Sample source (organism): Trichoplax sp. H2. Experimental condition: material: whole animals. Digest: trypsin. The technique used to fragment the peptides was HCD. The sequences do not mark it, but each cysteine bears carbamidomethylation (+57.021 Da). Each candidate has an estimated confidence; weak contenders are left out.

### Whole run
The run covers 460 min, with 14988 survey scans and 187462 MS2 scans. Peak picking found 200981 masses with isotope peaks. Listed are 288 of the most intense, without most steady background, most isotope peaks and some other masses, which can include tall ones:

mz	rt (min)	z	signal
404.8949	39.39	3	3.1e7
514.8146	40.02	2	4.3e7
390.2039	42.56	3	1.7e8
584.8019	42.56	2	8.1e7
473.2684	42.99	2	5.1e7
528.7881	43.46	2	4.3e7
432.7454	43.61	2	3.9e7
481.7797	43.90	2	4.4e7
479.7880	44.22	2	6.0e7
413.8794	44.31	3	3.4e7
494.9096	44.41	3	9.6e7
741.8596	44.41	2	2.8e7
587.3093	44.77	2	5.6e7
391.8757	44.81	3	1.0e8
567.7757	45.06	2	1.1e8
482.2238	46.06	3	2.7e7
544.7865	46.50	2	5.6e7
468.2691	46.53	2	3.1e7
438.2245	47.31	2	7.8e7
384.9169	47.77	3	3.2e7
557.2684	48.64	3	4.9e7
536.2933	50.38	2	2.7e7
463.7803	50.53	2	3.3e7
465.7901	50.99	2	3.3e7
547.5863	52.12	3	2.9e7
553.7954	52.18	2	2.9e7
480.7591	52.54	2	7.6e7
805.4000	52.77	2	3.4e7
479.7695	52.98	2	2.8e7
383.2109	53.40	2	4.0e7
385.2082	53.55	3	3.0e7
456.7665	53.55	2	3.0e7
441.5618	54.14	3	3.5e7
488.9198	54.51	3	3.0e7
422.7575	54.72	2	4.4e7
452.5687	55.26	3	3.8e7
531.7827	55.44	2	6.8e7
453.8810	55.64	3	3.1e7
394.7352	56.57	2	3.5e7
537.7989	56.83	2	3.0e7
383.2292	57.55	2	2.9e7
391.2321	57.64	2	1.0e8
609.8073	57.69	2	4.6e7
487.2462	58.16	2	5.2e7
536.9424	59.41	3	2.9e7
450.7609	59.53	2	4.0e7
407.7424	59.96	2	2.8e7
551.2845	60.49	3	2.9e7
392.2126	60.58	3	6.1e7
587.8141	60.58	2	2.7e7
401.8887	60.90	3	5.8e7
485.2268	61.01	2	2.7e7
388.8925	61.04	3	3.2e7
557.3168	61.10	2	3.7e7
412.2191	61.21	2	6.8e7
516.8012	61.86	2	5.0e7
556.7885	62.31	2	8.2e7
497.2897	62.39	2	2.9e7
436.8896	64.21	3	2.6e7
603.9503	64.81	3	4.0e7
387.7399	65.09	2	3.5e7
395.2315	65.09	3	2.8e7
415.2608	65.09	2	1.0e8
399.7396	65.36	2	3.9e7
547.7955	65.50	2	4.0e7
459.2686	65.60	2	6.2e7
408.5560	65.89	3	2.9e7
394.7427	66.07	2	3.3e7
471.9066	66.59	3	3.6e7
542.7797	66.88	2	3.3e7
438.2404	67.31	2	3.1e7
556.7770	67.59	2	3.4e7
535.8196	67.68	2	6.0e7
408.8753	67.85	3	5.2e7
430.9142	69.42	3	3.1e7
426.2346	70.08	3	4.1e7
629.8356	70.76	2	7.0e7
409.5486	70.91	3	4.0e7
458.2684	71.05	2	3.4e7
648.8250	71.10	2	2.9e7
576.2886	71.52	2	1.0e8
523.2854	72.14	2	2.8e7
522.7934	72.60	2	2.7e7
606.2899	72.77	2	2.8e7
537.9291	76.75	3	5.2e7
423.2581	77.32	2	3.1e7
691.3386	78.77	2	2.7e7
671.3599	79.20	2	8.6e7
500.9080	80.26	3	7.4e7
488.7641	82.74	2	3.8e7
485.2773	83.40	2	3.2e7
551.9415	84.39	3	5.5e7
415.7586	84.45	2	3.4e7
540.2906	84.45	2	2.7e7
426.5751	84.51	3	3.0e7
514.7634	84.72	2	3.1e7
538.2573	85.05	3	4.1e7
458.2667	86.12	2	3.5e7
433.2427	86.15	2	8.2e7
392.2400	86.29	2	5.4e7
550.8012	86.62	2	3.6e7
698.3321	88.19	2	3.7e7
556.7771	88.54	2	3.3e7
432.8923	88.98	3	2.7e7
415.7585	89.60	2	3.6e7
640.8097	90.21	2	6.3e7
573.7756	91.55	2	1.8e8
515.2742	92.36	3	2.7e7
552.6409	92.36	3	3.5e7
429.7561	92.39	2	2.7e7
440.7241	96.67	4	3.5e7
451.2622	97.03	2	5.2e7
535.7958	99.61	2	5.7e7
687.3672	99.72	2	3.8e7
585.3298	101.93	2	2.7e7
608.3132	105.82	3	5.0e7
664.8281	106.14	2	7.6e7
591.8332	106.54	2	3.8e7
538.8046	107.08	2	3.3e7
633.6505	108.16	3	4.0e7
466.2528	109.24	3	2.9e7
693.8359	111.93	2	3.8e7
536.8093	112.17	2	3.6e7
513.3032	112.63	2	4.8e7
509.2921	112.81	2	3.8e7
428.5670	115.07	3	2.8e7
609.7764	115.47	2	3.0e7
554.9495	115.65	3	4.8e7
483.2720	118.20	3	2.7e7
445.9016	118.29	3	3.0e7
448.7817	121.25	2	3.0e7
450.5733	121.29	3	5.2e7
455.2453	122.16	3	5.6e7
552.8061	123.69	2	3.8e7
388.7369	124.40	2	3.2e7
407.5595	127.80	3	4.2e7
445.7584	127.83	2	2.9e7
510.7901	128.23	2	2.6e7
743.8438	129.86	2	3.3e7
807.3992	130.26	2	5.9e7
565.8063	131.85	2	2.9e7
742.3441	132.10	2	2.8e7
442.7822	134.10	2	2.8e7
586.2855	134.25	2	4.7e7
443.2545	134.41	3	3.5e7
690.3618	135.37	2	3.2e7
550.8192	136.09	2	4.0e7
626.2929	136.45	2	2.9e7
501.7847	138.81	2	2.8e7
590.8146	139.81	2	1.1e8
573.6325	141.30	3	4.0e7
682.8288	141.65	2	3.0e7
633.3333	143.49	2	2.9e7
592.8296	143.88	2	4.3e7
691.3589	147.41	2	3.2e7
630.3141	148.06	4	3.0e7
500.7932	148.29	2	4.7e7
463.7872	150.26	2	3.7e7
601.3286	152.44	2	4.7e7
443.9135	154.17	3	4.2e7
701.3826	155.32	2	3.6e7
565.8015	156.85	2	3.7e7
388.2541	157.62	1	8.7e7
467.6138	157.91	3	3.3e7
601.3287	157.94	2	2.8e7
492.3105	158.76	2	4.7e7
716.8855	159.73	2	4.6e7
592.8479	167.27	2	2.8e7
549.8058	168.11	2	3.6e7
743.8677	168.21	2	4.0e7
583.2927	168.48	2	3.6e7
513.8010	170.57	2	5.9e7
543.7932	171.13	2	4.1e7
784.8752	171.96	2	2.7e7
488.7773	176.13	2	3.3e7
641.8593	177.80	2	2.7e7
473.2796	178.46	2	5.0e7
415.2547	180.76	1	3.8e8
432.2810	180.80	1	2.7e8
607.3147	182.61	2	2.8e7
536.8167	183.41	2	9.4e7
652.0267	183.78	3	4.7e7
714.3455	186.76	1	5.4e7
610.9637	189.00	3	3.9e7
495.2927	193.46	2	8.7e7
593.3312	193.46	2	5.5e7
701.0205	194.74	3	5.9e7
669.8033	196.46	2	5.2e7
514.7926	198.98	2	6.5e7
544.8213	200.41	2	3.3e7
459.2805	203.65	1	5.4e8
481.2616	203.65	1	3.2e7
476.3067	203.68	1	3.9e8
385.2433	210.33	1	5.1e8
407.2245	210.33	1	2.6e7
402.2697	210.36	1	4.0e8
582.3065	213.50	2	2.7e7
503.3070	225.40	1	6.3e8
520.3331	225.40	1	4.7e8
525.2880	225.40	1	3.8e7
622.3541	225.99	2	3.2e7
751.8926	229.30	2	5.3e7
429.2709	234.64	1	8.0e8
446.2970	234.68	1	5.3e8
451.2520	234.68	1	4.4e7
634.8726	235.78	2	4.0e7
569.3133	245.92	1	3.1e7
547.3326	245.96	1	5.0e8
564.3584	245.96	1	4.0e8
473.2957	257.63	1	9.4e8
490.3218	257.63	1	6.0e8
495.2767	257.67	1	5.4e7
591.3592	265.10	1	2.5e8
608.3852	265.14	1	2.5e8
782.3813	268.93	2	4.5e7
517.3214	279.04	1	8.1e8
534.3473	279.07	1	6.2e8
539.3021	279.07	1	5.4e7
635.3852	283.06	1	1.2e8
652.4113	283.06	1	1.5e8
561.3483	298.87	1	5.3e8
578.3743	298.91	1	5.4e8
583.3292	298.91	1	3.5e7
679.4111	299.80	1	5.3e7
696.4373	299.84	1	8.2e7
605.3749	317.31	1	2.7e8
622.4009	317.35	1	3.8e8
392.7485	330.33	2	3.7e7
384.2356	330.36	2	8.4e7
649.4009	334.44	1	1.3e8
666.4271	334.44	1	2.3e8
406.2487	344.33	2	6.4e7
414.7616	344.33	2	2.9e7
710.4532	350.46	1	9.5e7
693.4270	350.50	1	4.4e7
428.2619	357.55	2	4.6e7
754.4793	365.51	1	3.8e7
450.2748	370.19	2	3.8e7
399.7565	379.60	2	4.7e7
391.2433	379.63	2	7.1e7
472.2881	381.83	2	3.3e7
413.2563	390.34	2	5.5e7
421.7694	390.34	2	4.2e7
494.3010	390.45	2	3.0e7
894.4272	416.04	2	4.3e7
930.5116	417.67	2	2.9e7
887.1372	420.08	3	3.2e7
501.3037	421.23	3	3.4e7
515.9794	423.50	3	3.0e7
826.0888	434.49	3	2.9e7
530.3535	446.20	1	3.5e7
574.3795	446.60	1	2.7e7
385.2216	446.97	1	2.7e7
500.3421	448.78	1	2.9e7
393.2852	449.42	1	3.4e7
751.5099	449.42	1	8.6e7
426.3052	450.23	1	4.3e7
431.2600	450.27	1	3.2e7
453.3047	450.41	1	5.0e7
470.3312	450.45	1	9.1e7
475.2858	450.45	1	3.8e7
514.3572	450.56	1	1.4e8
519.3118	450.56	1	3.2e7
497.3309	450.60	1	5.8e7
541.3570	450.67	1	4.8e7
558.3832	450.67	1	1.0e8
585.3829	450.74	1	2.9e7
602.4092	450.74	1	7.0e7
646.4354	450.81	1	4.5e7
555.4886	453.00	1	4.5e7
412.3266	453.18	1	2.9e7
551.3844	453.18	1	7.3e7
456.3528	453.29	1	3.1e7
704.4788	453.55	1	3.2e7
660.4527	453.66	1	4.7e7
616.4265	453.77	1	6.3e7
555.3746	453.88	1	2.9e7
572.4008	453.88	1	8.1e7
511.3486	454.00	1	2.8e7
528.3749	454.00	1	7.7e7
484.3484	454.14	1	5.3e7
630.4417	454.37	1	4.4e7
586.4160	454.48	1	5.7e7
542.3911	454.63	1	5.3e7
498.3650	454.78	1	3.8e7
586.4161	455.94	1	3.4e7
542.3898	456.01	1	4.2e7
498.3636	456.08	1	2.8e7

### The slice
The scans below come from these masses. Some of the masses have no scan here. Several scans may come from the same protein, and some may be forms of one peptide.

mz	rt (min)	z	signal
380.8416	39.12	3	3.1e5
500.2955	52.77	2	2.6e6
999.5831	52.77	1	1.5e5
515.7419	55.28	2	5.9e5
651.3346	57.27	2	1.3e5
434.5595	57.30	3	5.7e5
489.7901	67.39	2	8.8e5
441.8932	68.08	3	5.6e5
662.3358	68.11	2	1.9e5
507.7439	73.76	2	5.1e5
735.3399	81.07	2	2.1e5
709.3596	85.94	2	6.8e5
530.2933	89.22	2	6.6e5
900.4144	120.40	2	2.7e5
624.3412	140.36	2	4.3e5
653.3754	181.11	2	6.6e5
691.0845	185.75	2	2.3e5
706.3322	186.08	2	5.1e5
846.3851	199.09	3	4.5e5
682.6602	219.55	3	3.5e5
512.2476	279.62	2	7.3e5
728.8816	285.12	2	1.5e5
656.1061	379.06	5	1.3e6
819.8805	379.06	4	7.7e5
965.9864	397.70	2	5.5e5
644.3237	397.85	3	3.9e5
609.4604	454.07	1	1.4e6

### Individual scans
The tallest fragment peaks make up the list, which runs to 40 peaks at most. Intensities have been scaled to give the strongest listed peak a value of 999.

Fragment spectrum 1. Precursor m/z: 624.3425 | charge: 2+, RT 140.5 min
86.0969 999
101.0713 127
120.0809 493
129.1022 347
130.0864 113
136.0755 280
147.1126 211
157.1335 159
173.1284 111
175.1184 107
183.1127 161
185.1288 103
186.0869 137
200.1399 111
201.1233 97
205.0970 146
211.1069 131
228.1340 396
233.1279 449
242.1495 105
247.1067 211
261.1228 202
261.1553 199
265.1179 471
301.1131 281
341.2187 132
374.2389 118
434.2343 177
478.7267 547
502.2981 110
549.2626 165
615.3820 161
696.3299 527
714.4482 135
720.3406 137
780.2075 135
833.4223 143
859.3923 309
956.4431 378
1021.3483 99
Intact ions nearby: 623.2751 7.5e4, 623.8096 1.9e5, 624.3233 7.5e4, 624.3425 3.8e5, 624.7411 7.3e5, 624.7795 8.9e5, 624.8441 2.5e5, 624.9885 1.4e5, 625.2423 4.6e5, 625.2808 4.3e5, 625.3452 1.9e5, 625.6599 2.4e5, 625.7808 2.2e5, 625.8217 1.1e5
Best hit: FGSNQVLQLNK
Posterior probability: 99%
Protein: Enoyl reductase (ER) domain-containing protein (TRIADDRAFT_25705, B3RYP2, Trichoplax adhaerens)
Identified fragments: 147.1126 y1, 261.1553 y2, 374.2389 y3, 502.2981 y4, 615.3820 y5, 714.4482 y6, 205.0970 b2, 129.1022 y1-18, 130.0864 y1-17, 341.2187 internal-QVL, 86.0969 imm. L/I, 101.0713 imm. Q, 120.0809 imm. F
Likely also present: EYPYFDSATR (2+, m/z 624.78): 175.1184 y1, 434.2343 y4, 549.2626 y5, 696.3299 y6, 859.3923 y7, 956.4431 y8

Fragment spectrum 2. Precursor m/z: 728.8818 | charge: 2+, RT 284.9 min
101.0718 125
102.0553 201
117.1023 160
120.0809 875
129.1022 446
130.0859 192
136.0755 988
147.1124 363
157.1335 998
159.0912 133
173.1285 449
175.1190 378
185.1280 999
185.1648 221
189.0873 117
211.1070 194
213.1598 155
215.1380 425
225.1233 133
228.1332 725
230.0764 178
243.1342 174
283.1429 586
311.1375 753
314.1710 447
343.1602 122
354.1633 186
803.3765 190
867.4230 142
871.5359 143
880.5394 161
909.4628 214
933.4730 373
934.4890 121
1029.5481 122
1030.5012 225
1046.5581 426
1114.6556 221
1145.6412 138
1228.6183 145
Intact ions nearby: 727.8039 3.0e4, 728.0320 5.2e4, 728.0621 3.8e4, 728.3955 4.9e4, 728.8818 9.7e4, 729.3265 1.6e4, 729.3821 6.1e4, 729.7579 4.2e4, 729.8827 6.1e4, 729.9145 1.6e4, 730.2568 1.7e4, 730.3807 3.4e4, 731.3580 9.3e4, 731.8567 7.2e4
Best hit: unidentified

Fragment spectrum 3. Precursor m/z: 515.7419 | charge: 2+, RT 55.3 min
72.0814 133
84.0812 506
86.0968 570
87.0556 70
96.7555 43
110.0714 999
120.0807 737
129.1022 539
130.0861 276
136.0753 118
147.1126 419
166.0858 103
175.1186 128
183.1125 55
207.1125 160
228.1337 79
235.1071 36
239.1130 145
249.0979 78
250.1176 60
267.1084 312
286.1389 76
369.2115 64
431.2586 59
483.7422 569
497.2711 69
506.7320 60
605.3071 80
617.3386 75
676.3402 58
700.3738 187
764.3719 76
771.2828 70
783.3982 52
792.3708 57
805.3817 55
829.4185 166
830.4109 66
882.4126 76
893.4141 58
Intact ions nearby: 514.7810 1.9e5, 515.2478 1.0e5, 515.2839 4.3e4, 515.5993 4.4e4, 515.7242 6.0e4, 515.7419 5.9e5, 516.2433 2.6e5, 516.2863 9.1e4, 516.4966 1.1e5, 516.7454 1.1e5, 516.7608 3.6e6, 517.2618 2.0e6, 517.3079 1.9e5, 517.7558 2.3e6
Best hit: HEM(+15.99)WGGGLK
Posterior probability: 99%
Protein: Hcy-binding domain-containing protein (TRIADDRAFT_63717, B3RR63, Trichoplax adhaerens)
Identified fragments: 147.1126 y1, 431.2586 y5, 617.3386 y6, 764.3719 y7, 893.4141 y8, 267.1084 b2, 771.2828 b7, 129.1022 y1-18, 130.0861 y1-17, 700.3738 y7-64, 829.4185 y8-64, 249.0979 b2-18, 239.1130 a2, 483.7422 precursor-64^2+, 506.7320 precursor-18^2+, 228.1337 internal-GGL, 84.0812 imm. K-17, 86.0968 imm. L/I, 110.0714 imm. H

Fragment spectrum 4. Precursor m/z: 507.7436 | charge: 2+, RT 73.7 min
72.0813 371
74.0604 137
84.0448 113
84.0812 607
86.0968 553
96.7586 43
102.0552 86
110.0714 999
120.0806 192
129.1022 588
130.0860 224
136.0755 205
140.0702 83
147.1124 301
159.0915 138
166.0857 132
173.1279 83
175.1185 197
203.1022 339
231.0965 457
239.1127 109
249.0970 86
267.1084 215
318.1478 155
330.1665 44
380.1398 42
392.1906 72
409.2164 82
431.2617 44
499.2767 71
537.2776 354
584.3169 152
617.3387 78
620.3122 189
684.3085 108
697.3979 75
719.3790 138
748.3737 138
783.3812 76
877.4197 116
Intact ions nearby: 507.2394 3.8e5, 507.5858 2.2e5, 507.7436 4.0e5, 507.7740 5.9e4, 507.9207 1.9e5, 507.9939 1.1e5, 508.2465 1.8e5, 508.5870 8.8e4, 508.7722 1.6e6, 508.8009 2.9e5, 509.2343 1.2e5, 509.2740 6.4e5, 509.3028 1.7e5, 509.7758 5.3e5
Compared with scan 3, this peptide measures about 16.00 Da lighter. Recurring here: that scan's b2, y1, y5 and y6. Moved by the same mass: scan 3's y7 to 748.3737, y8 to 877.4197.
Best hit: HEMWGGGLK
Posterior probability: 99%
Protein: Hcy-binding domain-containing protein (TRIADDRAFT_63717, B3RR63, Trichoplax adhaerens)
Identified fragments: 147.1124 y1, 431.2617 y5, 617.3387 y6, 748.3737 y7, 877.4197 y8, 267.1084 b2, 129.1022 y1-18, 130.0860 y1-17, 249.0970 b2-18, 380.1398 b3-18, 239.1127 a2, 84.0448 imm. E-18, 84.0812 imm. K-17, 86.0968 imm. L/I, 102.0552 imm. E, 110.0714 imm. H, 159.0915 imm. W
Likely also present: TEVM(+15.99)GASFR (2+, m/z 507.24): 175.1185 y1, 231.0965 b2, 330.1665 b3, 409.2164 y3, 537.2776 y5, 684.3085 y6, 783.3812 y7

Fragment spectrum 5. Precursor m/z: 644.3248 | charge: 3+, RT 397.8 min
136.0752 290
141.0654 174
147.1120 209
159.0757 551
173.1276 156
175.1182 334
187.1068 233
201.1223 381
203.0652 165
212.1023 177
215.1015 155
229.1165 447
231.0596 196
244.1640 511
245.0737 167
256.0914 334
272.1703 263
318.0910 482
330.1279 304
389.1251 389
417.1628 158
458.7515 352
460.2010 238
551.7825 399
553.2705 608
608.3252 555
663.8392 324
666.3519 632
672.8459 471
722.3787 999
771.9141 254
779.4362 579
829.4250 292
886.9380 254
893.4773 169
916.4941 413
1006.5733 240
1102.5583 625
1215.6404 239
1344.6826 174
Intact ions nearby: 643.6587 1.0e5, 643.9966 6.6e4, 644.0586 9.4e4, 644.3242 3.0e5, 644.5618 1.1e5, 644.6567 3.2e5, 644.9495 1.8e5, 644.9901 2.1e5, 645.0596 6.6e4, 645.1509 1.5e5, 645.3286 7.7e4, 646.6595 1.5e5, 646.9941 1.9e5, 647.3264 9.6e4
Best hit: ASDDVVELGEHLITNYR
Posterior probability: 99%
Protein: ER membrane protein complex subunit 2 (TRIADDRAFT_28044, B3S1Y5, Trichoplax adhaerens)
Identified fragments: 175.1182 y1, 553.2705 y4, 666.3519 y5, 779.4362 y6, 916.4941 y7, 458.7515 y7^2+, 1102.5583 y9, 551.7825 y9^2+, 1215.6404 y10, 608.3252 y10^2+, 1344.6826 y11, 672.8459 y11^2+, 722.3787 y12^2+, 771.9141 y13^2+, 829.4250 y14^2+, 886.9380 y15^2+, 159.0757 b2, 389.1251 b4, 663.8392 y11-18^2+, 141.0654 b2-18, 256.0914 b3-18, 187.1068 internal-DV-28, 201.1223 internal-VE-28, 203.0652 internal-SD, 215.1015 internal-DV, 229.1165 internal-VE, 231.0596 internal-DD, 318.0910 internal-SDD, 330.1279 internal-DDV, 136.0752 imm. Y

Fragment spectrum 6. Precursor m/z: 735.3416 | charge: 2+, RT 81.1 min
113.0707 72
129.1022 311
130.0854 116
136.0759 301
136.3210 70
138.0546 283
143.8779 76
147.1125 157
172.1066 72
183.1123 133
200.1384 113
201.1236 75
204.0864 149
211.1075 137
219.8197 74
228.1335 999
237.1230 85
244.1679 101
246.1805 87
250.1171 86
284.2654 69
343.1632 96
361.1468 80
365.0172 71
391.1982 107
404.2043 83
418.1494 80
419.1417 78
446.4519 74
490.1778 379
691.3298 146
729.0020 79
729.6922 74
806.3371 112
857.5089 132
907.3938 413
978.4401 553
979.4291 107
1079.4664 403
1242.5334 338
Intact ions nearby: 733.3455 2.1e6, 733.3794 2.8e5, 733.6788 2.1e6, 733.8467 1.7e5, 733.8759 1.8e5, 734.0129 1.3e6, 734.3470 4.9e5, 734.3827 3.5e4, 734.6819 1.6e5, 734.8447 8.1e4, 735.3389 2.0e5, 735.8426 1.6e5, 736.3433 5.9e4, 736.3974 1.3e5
Best hit: LNYTATDSNDEVK
Posterior probability: 99%
Protein: COMM domain-containing protein (TRIADDRAFT_30907, B3S867, Trichoplax adhaerens)
Identified fragments: 147.1125 y1, 246.1805 y2, 691.3298 y6, 806.3371 y7, 907.3938 y8, 978.4401 y9, 1079.4664 y10, 1242.5334 y11, 228.1335 b2, 391.1982 b3, 129.1022 y1-18, 130.0854 y1-17, 211.1075 b2-17, 200.1384 a2, 136.0759 imm. Y

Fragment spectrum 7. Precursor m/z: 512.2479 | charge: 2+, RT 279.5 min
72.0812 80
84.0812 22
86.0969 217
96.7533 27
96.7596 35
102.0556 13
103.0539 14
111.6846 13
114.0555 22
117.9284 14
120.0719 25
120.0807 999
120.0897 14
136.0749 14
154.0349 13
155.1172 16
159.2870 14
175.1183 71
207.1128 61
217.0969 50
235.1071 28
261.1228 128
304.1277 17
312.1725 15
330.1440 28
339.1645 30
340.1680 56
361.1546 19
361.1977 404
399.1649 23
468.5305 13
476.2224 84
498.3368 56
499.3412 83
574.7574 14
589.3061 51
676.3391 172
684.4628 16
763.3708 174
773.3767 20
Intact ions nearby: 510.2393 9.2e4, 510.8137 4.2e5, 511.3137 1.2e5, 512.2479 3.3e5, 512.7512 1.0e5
Best hit: (+42.01)-AFSSIDWR
Posterior probability: 99%
Protein: ER membrane protein complex subunit 2 (TRIADDRAFT_28044, B3S1Y5, Trichoplax adhaerens)
Identified fragments: 175.1183 y1, 361.1977 y2, 476.2224 y3, 589.3061 y4, 676.3391 y5, 763.3708 y6, 114.0555 b1, 261.1228 b2, 330.1440 b3-18, 207.1128 internal-FS-28, 217.0969 internal-FS-18, 235.1071 internal-FS, 86.0969 imm. L/I, 120.0807 imm. F

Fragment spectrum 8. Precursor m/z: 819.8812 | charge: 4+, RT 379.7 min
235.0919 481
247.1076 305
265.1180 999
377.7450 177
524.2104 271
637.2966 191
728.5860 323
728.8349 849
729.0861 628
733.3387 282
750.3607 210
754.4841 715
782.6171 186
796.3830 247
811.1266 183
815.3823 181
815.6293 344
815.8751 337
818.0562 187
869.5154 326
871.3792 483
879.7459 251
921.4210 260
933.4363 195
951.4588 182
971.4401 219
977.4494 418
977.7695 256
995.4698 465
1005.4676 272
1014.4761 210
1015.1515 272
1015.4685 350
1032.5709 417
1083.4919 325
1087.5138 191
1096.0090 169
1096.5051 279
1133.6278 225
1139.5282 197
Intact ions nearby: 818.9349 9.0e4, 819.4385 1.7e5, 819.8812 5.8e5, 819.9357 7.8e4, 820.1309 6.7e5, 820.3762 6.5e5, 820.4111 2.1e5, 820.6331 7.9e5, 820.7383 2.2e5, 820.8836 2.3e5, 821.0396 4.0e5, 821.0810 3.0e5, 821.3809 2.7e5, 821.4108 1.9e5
Best hit: EYWENLRPATGRPECPAYSKPSSHDITD
Posterior probability: 90%
Protein: Hcy-binding domain-containing protein (TRIADDRAFT_63717, B3RR63, Trichoplax adhaerens)
Identified fragments: 235.0919 y2, 871.3792 y8, 933.4363 y25^3+, 995.4698 y26^3+, 1014.4761 b17^2+, 1096.0090 b18^2+, 1139.5282 b19^2+, 971.4401 y17-18^2+, 921.4210 b15-18^2+, 1005.4676 b17-18^2+, 265.1180 a2, 815.3823 precursor-18^4+, 815.6293 precursor-17^4+, 524.2104 internal-PSSHD, 637.2966 internal-PSSHDI, 815.8751 precursor-17^4+ 13C, 1096.5051 b18^2+ 13C

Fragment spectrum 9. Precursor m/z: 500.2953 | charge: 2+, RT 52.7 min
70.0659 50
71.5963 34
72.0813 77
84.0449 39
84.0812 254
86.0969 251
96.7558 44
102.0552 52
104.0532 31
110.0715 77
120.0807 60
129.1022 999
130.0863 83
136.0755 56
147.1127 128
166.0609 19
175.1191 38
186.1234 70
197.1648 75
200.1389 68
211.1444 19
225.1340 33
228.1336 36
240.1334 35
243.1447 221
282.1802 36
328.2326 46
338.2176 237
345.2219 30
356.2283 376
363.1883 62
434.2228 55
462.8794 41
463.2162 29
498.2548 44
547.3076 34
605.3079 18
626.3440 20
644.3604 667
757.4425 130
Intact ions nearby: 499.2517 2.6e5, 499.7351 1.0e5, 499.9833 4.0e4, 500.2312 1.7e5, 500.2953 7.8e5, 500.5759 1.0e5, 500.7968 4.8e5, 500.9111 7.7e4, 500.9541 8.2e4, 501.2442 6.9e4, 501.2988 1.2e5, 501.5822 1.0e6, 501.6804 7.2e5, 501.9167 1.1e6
Best hit: GGKLPLASEK
Posterior probability: 99%
Protein: Hcy-binding domain-containing protein (TRIADDRAFT_63717, B3RR63, Trichoplax adhaerens)
Identified fragments: 147.1127 y1, 363.1883 y3, 434.2228 y4, 547.3076 y5, 644.3604 y6, 757.4425 y7, 243.1447 b3, 356.2283 b4, 129.1022 y1-18, 130.0863 y1-17, 626.3440 y6-18, 225.1340 b3-18, 338.2176 b4-18, 328.2326 a4, 186.1234 internal-GK, 211.1444 internal-LP, 282.1802 internal-PLA, 498.2548 internal-PLASE, 70.0659 imm. P, 84.0449 imm. E-18, 84.0812 imm. K-17, 86.0969 imm. L/I, 102.0552 imm. E

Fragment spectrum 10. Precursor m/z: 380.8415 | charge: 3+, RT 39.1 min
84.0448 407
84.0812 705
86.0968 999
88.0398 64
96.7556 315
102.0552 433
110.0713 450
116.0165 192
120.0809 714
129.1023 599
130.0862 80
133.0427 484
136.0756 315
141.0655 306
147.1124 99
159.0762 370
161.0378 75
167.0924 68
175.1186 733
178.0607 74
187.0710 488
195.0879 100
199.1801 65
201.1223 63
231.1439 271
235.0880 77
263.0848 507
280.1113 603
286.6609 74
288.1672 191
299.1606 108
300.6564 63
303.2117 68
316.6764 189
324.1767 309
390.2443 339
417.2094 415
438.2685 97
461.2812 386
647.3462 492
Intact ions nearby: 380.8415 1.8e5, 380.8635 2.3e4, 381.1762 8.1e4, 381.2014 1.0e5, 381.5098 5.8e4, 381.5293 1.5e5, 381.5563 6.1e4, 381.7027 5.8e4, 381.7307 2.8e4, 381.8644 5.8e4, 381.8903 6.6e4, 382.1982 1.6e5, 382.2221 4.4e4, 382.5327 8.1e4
Best hit: CFGEGEASKR
Posterior probability: 99%
Protein: Uncharacterized protein (TRIADDRAFT_57962, B3S283, Trichoplax adhaerens)
Identified fragments: 175.1186 y1, 303.2117 y2, 390.2443 y3, 461.2812 y4, 231.1439 y4^2+, 647.3462 y6, 324.1767 y6^2+, 417.2094 y8^2+, 286.6609 y5-18^2+, 133.0427 a1, 280.1113 a2, 84.0448 imm. E-18, 84.0812 imm. K-17, 102.0552 imm. E, 120.0809 imm. F

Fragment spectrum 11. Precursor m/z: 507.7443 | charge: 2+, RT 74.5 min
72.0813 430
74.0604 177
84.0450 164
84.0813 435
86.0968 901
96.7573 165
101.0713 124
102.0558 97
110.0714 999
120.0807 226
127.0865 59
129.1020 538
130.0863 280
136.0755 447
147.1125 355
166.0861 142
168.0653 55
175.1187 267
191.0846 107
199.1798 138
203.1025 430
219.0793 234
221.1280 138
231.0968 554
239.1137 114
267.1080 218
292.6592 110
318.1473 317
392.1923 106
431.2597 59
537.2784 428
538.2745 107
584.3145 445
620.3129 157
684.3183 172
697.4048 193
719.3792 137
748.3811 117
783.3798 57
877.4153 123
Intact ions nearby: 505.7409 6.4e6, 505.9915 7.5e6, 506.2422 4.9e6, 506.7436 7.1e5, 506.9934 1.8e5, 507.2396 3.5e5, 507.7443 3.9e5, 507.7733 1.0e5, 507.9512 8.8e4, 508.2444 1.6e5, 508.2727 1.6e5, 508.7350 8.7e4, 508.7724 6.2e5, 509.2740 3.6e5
The same precursor as scan 4. The peaks in common include scan 4's b2, y1, y5, y7 and y8.
Best hit: HEMWGGGLK
Posterior probability: 99%
Protein: Hcy-binding domain-containing protein (TRIADDRAFT_63717, B3RR63, Trichoplax adhaerens)
Identified fragments: 147.1125 y1, 431.2597 y5, 748.3811 y7, 877.4153 y8, 267.1080 b2, 129.1020 y1-18, 130.0863 y1-17, 239.1137 a2, 84.0450 imm. E-18, 84.0813 imm. K-17, 86.0968 imm. L/I, 102.0558 imm. E, 110.0714 imm. H

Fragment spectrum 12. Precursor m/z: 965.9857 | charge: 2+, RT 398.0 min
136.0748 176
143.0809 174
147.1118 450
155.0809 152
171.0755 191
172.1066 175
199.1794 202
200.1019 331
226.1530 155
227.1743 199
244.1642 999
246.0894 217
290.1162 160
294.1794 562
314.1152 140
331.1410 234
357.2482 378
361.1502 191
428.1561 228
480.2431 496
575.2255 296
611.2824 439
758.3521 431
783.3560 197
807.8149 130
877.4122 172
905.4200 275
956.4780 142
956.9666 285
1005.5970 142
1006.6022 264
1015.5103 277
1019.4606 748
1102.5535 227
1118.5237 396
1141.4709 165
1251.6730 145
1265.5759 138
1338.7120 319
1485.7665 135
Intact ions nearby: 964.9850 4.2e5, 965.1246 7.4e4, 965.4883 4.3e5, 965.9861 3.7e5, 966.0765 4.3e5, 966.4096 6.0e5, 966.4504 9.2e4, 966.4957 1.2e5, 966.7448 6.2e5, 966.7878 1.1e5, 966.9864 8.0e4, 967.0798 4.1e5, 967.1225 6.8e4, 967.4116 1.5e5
Best hit: ASDDVVELGEHLITNYR
Posterior probability: 60%
Protein: ER membrane protein complex subunit 2 (TRIADDRAFT_28044, B3S1Y5, Trichoplax adhaerens), if the peptide is right
Identified fragments: 1102.5535 y9, 1265.5759 b12, 956.9666 precursor-18^2+, 136.0748 imm. Y
Likely also present: STAGDTHLGGEDFDNNM(+15.99)VNFFMGEFK (3+, m/z 966.07): 147.1118 y1, 294.1794 y2, 480.2431 y4, 611.2824 y5, 758.3521 y6, 905.4200 y7, 1019.4606 y8, 1141.4709 b12

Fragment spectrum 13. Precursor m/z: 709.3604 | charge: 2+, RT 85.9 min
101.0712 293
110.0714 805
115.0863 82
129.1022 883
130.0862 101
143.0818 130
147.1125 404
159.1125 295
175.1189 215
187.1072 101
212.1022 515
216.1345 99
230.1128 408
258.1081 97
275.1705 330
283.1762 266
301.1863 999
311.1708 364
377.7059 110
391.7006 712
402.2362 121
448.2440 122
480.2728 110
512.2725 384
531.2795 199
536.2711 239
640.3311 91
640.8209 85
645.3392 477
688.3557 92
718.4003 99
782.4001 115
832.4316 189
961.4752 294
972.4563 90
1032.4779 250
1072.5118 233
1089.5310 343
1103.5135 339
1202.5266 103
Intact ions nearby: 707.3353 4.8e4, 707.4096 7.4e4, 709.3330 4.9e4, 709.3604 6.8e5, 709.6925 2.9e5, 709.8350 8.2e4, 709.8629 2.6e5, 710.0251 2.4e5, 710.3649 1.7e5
Best hit: AASVQETSIETPGK
Posterior probability: 99%
Protein: AN1-type domain-containing protein (TRIADDRAFT_50857, B3S7T7, Trichoplax adhaerens)
Identified fragments: 147.1125 y1, 301.1863 y3, 402.2362 y4, 531.2795 y5, 832.4316 y8, 961.4752 y9, 1089.5310 y10, 143.0818 b2, 230.1128 b3, 129.1022 y1-18, 130.0862 y1-17, 187.1072 y2-17, 283.1762 y3-18, 1072.5118 y10-17, 536.2711 y10-18^2+, 212.1022 b3-18, 311.1708 b4-18, 115.0863 a2, 258.1081 internal-QE, 101.0712 imm. Q

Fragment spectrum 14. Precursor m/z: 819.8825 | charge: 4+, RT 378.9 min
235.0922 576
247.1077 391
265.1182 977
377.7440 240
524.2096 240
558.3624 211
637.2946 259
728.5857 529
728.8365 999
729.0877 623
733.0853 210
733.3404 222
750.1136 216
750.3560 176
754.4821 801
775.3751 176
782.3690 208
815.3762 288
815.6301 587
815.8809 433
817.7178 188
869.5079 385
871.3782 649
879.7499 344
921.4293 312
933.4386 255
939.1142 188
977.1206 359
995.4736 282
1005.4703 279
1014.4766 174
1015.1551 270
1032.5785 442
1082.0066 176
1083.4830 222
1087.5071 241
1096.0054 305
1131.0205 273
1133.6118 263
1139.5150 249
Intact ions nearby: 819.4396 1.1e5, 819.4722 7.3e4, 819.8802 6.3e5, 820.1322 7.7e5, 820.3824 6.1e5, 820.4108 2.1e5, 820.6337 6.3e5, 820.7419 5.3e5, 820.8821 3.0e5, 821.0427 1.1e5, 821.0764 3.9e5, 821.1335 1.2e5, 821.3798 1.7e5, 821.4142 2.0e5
Same precursor as scan 8. The peaks in common include scan 8's b17^2+, b18^2+, b19^2+, y2, y8, y25^3+ and y26^3+.
Best hit: EYWENLRPATGRPECPAYSKPSSHDITD
Posterior probability: 90%
Protein: Hcy-binding domain-containing protein (TRIADDRAFT_63717, B3RR63, Trichoplax adhaerens)
Identified fragments: 235.0922 y2, 871.3782 y8, 933.4386 y25^3+, 995.4736 y26^3+, 1014.4766 b17^2+, 1096.0054 b18^2+, 1139.5150 b19^2+, 977.1206 b25^3+, 921.4293 b15-18^2+, 1005.4703 b17-18^2+, 1087.5071 b18-17^2+, 1131.0205 b19-17^2+, 265.1182 a2, 815.3762 precursor-18^4+, 815.6301 precursor-17^4+, 524.2096 internal-PSSHD, 637.2946 internal-PSSHDI, 815.8809 precursor-17^4+ 13C
Likely also present: ATESLGDFEVNYTYDPVGVAALK (3+, m/z 820.41): 558.3624 y6, 754.4821 y8, 869.5079 y9, 1032.5785 y10

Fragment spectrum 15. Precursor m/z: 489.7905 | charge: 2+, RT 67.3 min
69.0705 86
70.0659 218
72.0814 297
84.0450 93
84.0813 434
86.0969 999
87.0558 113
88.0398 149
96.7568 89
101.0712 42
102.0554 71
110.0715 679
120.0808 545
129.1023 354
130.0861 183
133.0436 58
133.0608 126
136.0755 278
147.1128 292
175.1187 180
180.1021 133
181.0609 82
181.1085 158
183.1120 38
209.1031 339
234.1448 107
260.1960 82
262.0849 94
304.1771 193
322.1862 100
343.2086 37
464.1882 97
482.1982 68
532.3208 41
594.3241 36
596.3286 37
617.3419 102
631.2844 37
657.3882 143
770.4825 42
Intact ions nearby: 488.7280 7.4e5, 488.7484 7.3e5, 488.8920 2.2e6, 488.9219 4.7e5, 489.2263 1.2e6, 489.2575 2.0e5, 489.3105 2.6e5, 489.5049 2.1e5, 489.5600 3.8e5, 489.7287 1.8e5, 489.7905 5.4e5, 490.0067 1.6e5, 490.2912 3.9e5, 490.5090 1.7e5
Best hit: HALPLVNSK
Posterior probability: 99%
Protein: Enoyl reductase (ER) domain-containing protein (TRIADDRAFT_25705, B3RYP2, Trichoplax adhaerens)
Identified fragments: 147.1128 y1, 234.1448 y2, 657.3882 y6, 770.4825 y7, 209.1031 b2, 322.1862 b3, 532.3208 b5, 129.1023 y1-18, 130.0861 y1-17, 304.1771 b3-18, 181.1085 a2, 70.0659 imm. P, 72.0814 imm. V, 84.0813 imm. K-17, 86.0969 imm. L/I, 87.0558 imm. N, 110.0715 imm. H

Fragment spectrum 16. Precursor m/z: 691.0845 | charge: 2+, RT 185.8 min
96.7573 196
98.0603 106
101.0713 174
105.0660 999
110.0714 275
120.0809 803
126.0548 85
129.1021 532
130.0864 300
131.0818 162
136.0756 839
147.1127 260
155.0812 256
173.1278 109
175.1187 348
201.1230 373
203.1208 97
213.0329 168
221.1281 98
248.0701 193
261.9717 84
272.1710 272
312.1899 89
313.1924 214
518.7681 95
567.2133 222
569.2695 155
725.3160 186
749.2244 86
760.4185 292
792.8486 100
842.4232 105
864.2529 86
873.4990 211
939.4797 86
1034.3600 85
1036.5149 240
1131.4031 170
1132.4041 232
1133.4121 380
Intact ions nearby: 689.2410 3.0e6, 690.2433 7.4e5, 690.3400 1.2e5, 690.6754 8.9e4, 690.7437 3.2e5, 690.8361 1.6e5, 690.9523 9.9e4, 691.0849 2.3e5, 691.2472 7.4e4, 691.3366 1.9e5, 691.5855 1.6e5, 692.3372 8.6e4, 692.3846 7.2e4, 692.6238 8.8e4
Best hit: none found

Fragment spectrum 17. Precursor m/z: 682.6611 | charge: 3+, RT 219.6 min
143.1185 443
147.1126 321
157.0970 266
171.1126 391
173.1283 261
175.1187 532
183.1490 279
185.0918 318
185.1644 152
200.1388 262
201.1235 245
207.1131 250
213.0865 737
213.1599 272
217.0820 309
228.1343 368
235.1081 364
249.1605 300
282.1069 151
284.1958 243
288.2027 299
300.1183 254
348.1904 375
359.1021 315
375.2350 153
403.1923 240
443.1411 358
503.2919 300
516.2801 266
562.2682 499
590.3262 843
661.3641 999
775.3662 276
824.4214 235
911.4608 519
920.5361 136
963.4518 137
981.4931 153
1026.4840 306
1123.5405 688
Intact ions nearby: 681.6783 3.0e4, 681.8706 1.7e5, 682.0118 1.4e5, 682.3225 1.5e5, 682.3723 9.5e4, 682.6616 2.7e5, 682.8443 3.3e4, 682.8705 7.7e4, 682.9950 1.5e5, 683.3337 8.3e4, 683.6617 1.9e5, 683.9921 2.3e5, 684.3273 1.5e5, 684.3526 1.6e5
Best hit: no confident match
Several fragments fit a peptide of similar m/z: YALVCESVPDSYASQSLR (3+, m/z 682.33): 175.1187 y1, 235.1081 b2, 288.2027 y2, 348.1904 b3, 375.2350 y3, 503.2919 y4, 590.3262 y5, 661.3641 y6, 824.4214 y7, 911.4608 y8, 1026.4840 y9, 1123.5405 y10

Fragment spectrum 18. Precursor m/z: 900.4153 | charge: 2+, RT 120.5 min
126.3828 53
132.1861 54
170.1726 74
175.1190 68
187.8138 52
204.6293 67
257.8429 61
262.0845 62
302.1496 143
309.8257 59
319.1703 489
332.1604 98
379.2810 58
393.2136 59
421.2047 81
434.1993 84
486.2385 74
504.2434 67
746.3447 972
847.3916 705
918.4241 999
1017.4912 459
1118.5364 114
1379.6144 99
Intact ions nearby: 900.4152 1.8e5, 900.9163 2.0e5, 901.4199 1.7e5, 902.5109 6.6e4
Best hit: ATFTTCTVATPTNDGSR
Posterior probability: 99%
Protein: Tectonic domain-containing protein (TRIADDRAFT_53074, B3RN83, Trichoplax adhaerens)
Identified fragments: 175.1190 y1, 319.1703 y3, 434.1993 y4, 746.3447 y7, 847.3916 y8, 918.4241 y9, 1017.4912 y10, 1118.5364 y11, 1379.6144 y13, 421.2047 b4, 302.1496 b3-18, 504.2434 b5-18, 393.2136 a4, 262.0845 internal-TC

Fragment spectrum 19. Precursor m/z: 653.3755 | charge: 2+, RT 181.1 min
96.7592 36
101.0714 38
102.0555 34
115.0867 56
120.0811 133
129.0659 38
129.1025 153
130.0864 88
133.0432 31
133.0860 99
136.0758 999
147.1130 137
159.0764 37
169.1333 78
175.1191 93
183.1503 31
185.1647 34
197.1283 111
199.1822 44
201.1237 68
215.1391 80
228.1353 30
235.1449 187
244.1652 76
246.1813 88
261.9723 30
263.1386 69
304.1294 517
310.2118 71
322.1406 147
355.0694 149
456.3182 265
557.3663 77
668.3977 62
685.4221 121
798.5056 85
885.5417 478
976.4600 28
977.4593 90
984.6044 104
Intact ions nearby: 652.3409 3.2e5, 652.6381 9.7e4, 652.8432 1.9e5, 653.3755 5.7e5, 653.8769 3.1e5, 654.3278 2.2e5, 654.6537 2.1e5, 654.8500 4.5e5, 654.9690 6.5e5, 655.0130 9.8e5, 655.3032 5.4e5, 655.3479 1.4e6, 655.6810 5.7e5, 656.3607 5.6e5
Best hit: GTYVSIQTPIVK
Posterior probability: 99%
Protein: Enoyl reductase (ER) domain-containing protein (TRIADDRAFT_25705, B3RYP2, Trichoplax adhaerens)
Identified fragments: 147.1130 y1, 246.1813 y2, 456.3182 y4, 557.3663 y5, 685.4221 y6, 798.5056 y7, 885.5417 y8, 984.6044 y9, 159.0764 b2, 322.1406 b3, 129.1025 y1-18, 130.0864 y1-17, 668.3977 y6-17, 304.1294 b3-18, 201.1237 internal-SI, 235.1449 internal-YV-28, 263.1386 internal-YV, 310.2118 internal-PIV, 101.0714 imm. Q, 136.0758 imm. Y

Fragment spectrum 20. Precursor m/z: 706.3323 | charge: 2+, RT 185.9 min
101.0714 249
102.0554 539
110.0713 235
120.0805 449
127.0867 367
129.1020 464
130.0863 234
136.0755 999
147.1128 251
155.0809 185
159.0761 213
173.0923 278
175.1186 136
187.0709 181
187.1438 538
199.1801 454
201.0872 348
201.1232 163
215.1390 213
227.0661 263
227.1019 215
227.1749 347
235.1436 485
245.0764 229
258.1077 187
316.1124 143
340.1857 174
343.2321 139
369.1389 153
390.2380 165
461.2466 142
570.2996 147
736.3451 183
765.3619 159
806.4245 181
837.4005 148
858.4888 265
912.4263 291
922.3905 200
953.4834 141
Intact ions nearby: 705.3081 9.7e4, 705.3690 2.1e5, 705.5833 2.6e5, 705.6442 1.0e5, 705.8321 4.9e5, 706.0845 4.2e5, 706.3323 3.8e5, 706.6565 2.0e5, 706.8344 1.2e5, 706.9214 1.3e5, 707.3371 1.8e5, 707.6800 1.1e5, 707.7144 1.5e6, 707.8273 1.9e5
Best hit: EAADLFDSSLSEK
Posterior probability: 90%
Protein: Amine oxidase (TRIADDRAFT_18170, B3RKH4, Trichoplax adhaerens)
Identified fragments: 147.1128 y1, 765.3619 y7, 912.4263 y8, 201.0872 b2, 129.1020 y1-18, 130.0863 y1-17, 369.1389 b4-18, 102.0554 a1, 173.0923 a2, 258.1077 internal-AAD, 120.0805 imm. F

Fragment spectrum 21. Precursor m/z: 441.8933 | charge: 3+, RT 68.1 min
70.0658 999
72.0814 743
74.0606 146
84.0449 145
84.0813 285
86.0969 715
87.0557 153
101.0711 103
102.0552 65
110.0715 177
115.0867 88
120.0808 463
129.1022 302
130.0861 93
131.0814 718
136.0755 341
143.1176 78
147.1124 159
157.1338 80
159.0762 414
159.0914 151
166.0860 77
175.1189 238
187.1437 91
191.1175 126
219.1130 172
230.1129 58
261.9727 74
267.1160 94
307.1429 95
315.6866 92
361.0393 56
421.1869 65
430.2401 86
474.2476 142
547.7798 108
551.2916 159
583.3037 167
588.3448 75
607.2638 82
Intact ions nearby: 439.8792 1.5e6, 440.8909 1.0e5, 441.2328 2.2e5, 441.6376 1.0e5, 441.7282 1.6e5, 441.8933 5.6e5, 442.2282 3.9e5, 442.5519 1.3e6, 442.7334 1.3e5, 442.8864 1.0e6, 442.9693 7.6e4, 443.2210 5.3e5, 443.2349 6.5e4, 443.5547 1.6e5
Best hit: SAAFTTDREGLR
Posterior probability: 90%
Protein: COMM domain-containing protein (TRIADDRAFT_30907, B3S867, Trichoplax adhaerens)
Identified fragments: 175.1189 y1, 315.6866 y5^2+, 474.2476 y8^2+, 547.7798 y9^2+, 583.3037 y10^2+, 159.0762 b2, 230.1129 b3, 131.0814 a2, 74.0606 imm. T, 84.0449 imm. E-18, 86.0969 imm. L/I, 102.0552 imm. E, 120.0808 imm. F

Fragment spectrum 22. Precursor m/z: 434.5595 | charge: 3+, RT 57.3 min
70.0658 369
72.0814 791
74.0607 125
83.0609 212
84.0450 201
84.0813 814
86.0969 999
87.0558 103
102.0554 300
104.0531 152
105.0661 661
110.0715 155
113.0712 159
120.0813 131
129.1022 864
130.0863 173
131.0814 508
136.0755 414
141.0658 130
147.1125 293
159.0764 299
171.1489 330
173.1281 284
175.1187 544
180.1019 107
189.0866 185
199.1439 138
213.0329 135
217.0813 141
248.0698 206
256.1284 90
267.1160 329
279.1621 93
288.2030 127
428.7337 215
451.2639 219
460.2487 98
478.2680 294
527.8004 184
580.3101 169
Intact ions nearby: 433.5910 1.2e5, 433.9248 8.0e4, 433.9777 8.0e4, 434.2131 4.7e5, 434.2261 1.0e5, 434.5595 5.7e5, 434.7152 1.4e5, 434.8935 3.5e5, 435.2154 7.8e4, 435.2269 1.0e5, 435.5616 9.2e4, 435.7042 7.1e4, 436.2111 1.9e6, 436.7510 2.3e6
Best hit: SCVVVAEERPR
Posterior probability: 99%
Protein: AMP-dependent synthetase/ligase domain-containing protein (TRIADDRAFT_22640, B3RRX1, Trichoplax adhaerens)
Identified fragments: 175.1187 y1, 279.1621 y4^2+, 428.7337 y7^2+, 478.2680 y8^2+, 527.8004 y9^2+, 248.0698 b2, 70.0658 imm. P, 72.0814 imm. V, 84.0450 imm. E-18, 102.0554 imm. E

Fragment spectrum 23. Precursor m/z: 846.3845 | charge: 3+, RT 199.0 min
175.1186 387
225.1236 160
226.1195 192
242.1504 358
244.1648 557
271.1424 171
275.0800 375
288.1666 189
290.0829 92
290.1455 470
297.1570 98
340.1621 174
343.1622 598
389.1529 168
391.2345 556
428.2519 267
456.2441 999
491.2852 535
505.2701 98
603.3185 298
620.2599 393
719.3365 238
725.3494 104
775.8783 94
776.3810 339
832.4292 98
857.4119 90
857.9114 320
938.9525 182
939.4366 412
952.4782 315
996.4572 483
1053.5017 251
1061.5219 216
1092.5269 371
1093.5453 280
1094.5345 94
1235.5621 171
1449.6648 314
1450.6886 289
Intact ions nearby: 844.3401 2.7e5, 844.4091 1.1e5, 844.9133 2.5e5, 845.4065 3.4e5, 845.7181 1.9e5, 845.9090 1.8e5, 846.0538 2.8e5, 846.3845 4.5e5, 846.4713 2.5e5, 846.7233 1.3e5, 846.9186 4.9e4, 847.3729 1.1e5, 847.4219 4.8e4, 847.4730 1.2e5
Best hit: no confident match

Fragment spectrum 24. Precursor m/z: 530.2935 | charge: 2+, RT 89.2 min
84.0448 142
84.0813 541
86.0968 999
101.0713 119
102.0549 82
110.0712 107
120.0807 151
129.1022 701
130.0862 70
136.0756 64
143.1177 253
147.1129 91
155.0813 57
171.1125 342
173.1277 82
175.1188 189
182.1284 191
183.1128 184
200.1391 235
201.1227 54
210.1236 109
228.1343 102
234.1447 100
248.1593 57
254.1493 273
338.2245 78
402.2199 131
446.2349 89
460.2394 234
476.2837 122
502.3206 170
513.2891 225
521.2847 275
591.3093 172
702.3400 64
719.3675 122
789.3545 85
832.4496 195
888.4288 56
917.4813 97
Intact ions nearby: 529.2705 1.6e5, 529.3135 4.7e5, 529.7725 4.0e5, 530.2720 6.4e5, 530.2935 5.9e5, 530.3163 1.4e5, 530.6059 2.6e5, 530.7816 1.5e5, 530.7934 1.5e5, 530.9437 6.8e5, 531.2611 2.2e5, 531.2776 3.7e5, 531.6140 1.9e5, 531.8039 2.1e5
Best hit: QVLQDTSLR
Posterior probability: 99%
Protein: COMM domain-containing protein (TRIADDRAFT_30907, B3S867, Trichoplax adhaerens)
Identified fragments: 175.1188 y1, 476.2837 y4, 591.3093 y5, 719.3675 y6, 832.4496 y7, 228.1343 b2, 702.3400 y6-17, 210.1236 b2-18, 101.0713 a1, 200.1391 a2, 521.2847 precursor-18^2+, 84.0448 imm. Q-17, 86.0968 imm. L/I

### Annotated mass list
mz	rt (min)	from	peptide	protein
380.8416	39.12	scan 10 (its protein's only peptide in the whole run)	CFGEGEASKR	Uncharacterized protein (B3S283) (rests on one peptide)
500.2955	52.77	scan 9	GGKLPLASEK	Hcy-binding domain-containing protein (B3RR63)
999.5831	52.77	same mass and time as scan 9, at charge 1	GGKLPLASEK	Hcy-binding domain-containing protein (B3RR63)
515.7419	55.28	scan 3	HEM(+15.99)WGGGLK	Hcy-binding domain-containing protein (B3RR63)
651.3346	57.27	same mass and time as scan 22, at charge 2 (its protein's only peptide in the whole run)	SCVVVAEERPR	AMP-dependent synthetase/ligase domain-containing protein (B3RRX1) (rests on one peptide)
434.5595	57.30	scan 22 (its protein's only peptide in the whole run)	SCVVVAEERPR	AMP-dependent synthetase/ligase domain-containing protein (B3RRX1) (rests on one peptide)
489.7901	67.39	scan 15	HALPLVNSK	Enoyl reductase (ER) domain-containing protein (B3RYP2)
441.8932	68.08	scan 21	SAAFTTDREGLR	COMM domain-containing protein (B3S867)
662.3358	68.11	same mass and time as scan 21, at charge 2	SAAFTTDREGLR	COMM domain-containing protein (B3S867)
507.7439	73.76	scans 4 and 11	HEMWGGGLK	Hcy-binding domain-containing protein (B3RR63)
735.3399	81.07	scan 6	LNYTATDSNDEVK	COMM domain-containing protein (B3S867)
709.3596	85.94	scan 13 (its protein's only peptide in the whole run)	AASVQETSIETPGK	AN1-type domain-containing protein (B3S7T7) (rests on one peptide)
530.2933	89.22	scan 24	QVLQDTSLR	COMM domain-containing protein (B3S867)
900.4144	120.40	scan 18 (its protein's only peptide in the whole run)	ATFTTCTVATPTNDGSR	Tectonic domain-containing protein (B3RN83) (rests on one peptide)
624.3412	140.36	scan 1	FGSNQVLQLNK	Enoyl reductase (ER) domain-containing protein (B3RYP2)
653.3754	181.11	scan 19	GTYVSIQTPIVK	Enoyl reductase (ER) domain-containing protein (B3RYP2)
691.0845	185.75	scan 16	unknown	-
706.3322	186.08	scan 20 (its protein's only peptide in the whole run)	EAADLFDSSLSEK	Amine oxidase (B3RKH4) (rests on one peptide)
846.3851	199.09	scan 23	unknown	-
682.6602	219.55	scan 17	unknown	-
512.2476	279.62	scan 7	(+42.01)-AFSSIDWR	ER membrane protein complex subunit 2 (B3S1Y5)
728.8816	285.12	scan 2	unknown	-
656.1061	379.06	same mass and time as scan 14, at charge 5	EYWENLRPATGRPECPAYSKPSSHDITD	Hcy-binding domain-containing protein (B3RR63)
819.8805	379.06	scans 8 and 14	EYWENLRPATGRPECPAYSKPSSHDITD	Hcy-binding domain-containing protein (B3RR63)
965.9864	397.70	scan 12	ASDDVVELGEHLITNYR (uncertain)	ER membrane protein complex subunit 2 (B3S1Y5), if the peptide is right
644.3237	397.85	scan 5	ASDDVVELGEHLITNYR	ER membrane protein complex subunit 2 (B3S1Y5)
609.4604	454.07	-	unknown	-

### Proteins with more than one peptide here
- Scans 1, 15 and 19: 3 peptides of Enoyl reductase (ER) domain-containing protein (TRIADDRAFT_25705, B3RYP2, Trichoplax adhaerens). These scans cover residues 9-19 and 236-256 of its 349 residues.
- Scans 3, 4, 8, 9, 11 and 14: 3 peptides of Hcy-binding domain-containing protein (TRIADDRAFT_63717, B3RR63, Trichoplax adhaerens). These scans cover residues 309-327 and 341-368 of its 368 residues.
- Scans 5 and 7: 2 peptides of ER membrane protein complex subunit 2 (TRIADDRAFT_28044, B3S1Y5, Trichoplax adhaerens). These scans cover residues 2-9 and 25-41 of its 279 residues. Scan 12 may belong here too.
- Scans 6, 21 and 24: 3 peptides of COMM domain-containing protein (TRIADDRAFT_30907, B3S867, Trichoplax adhaerens). These scans cover residues 119-127 and 159-183 of its 200 residues.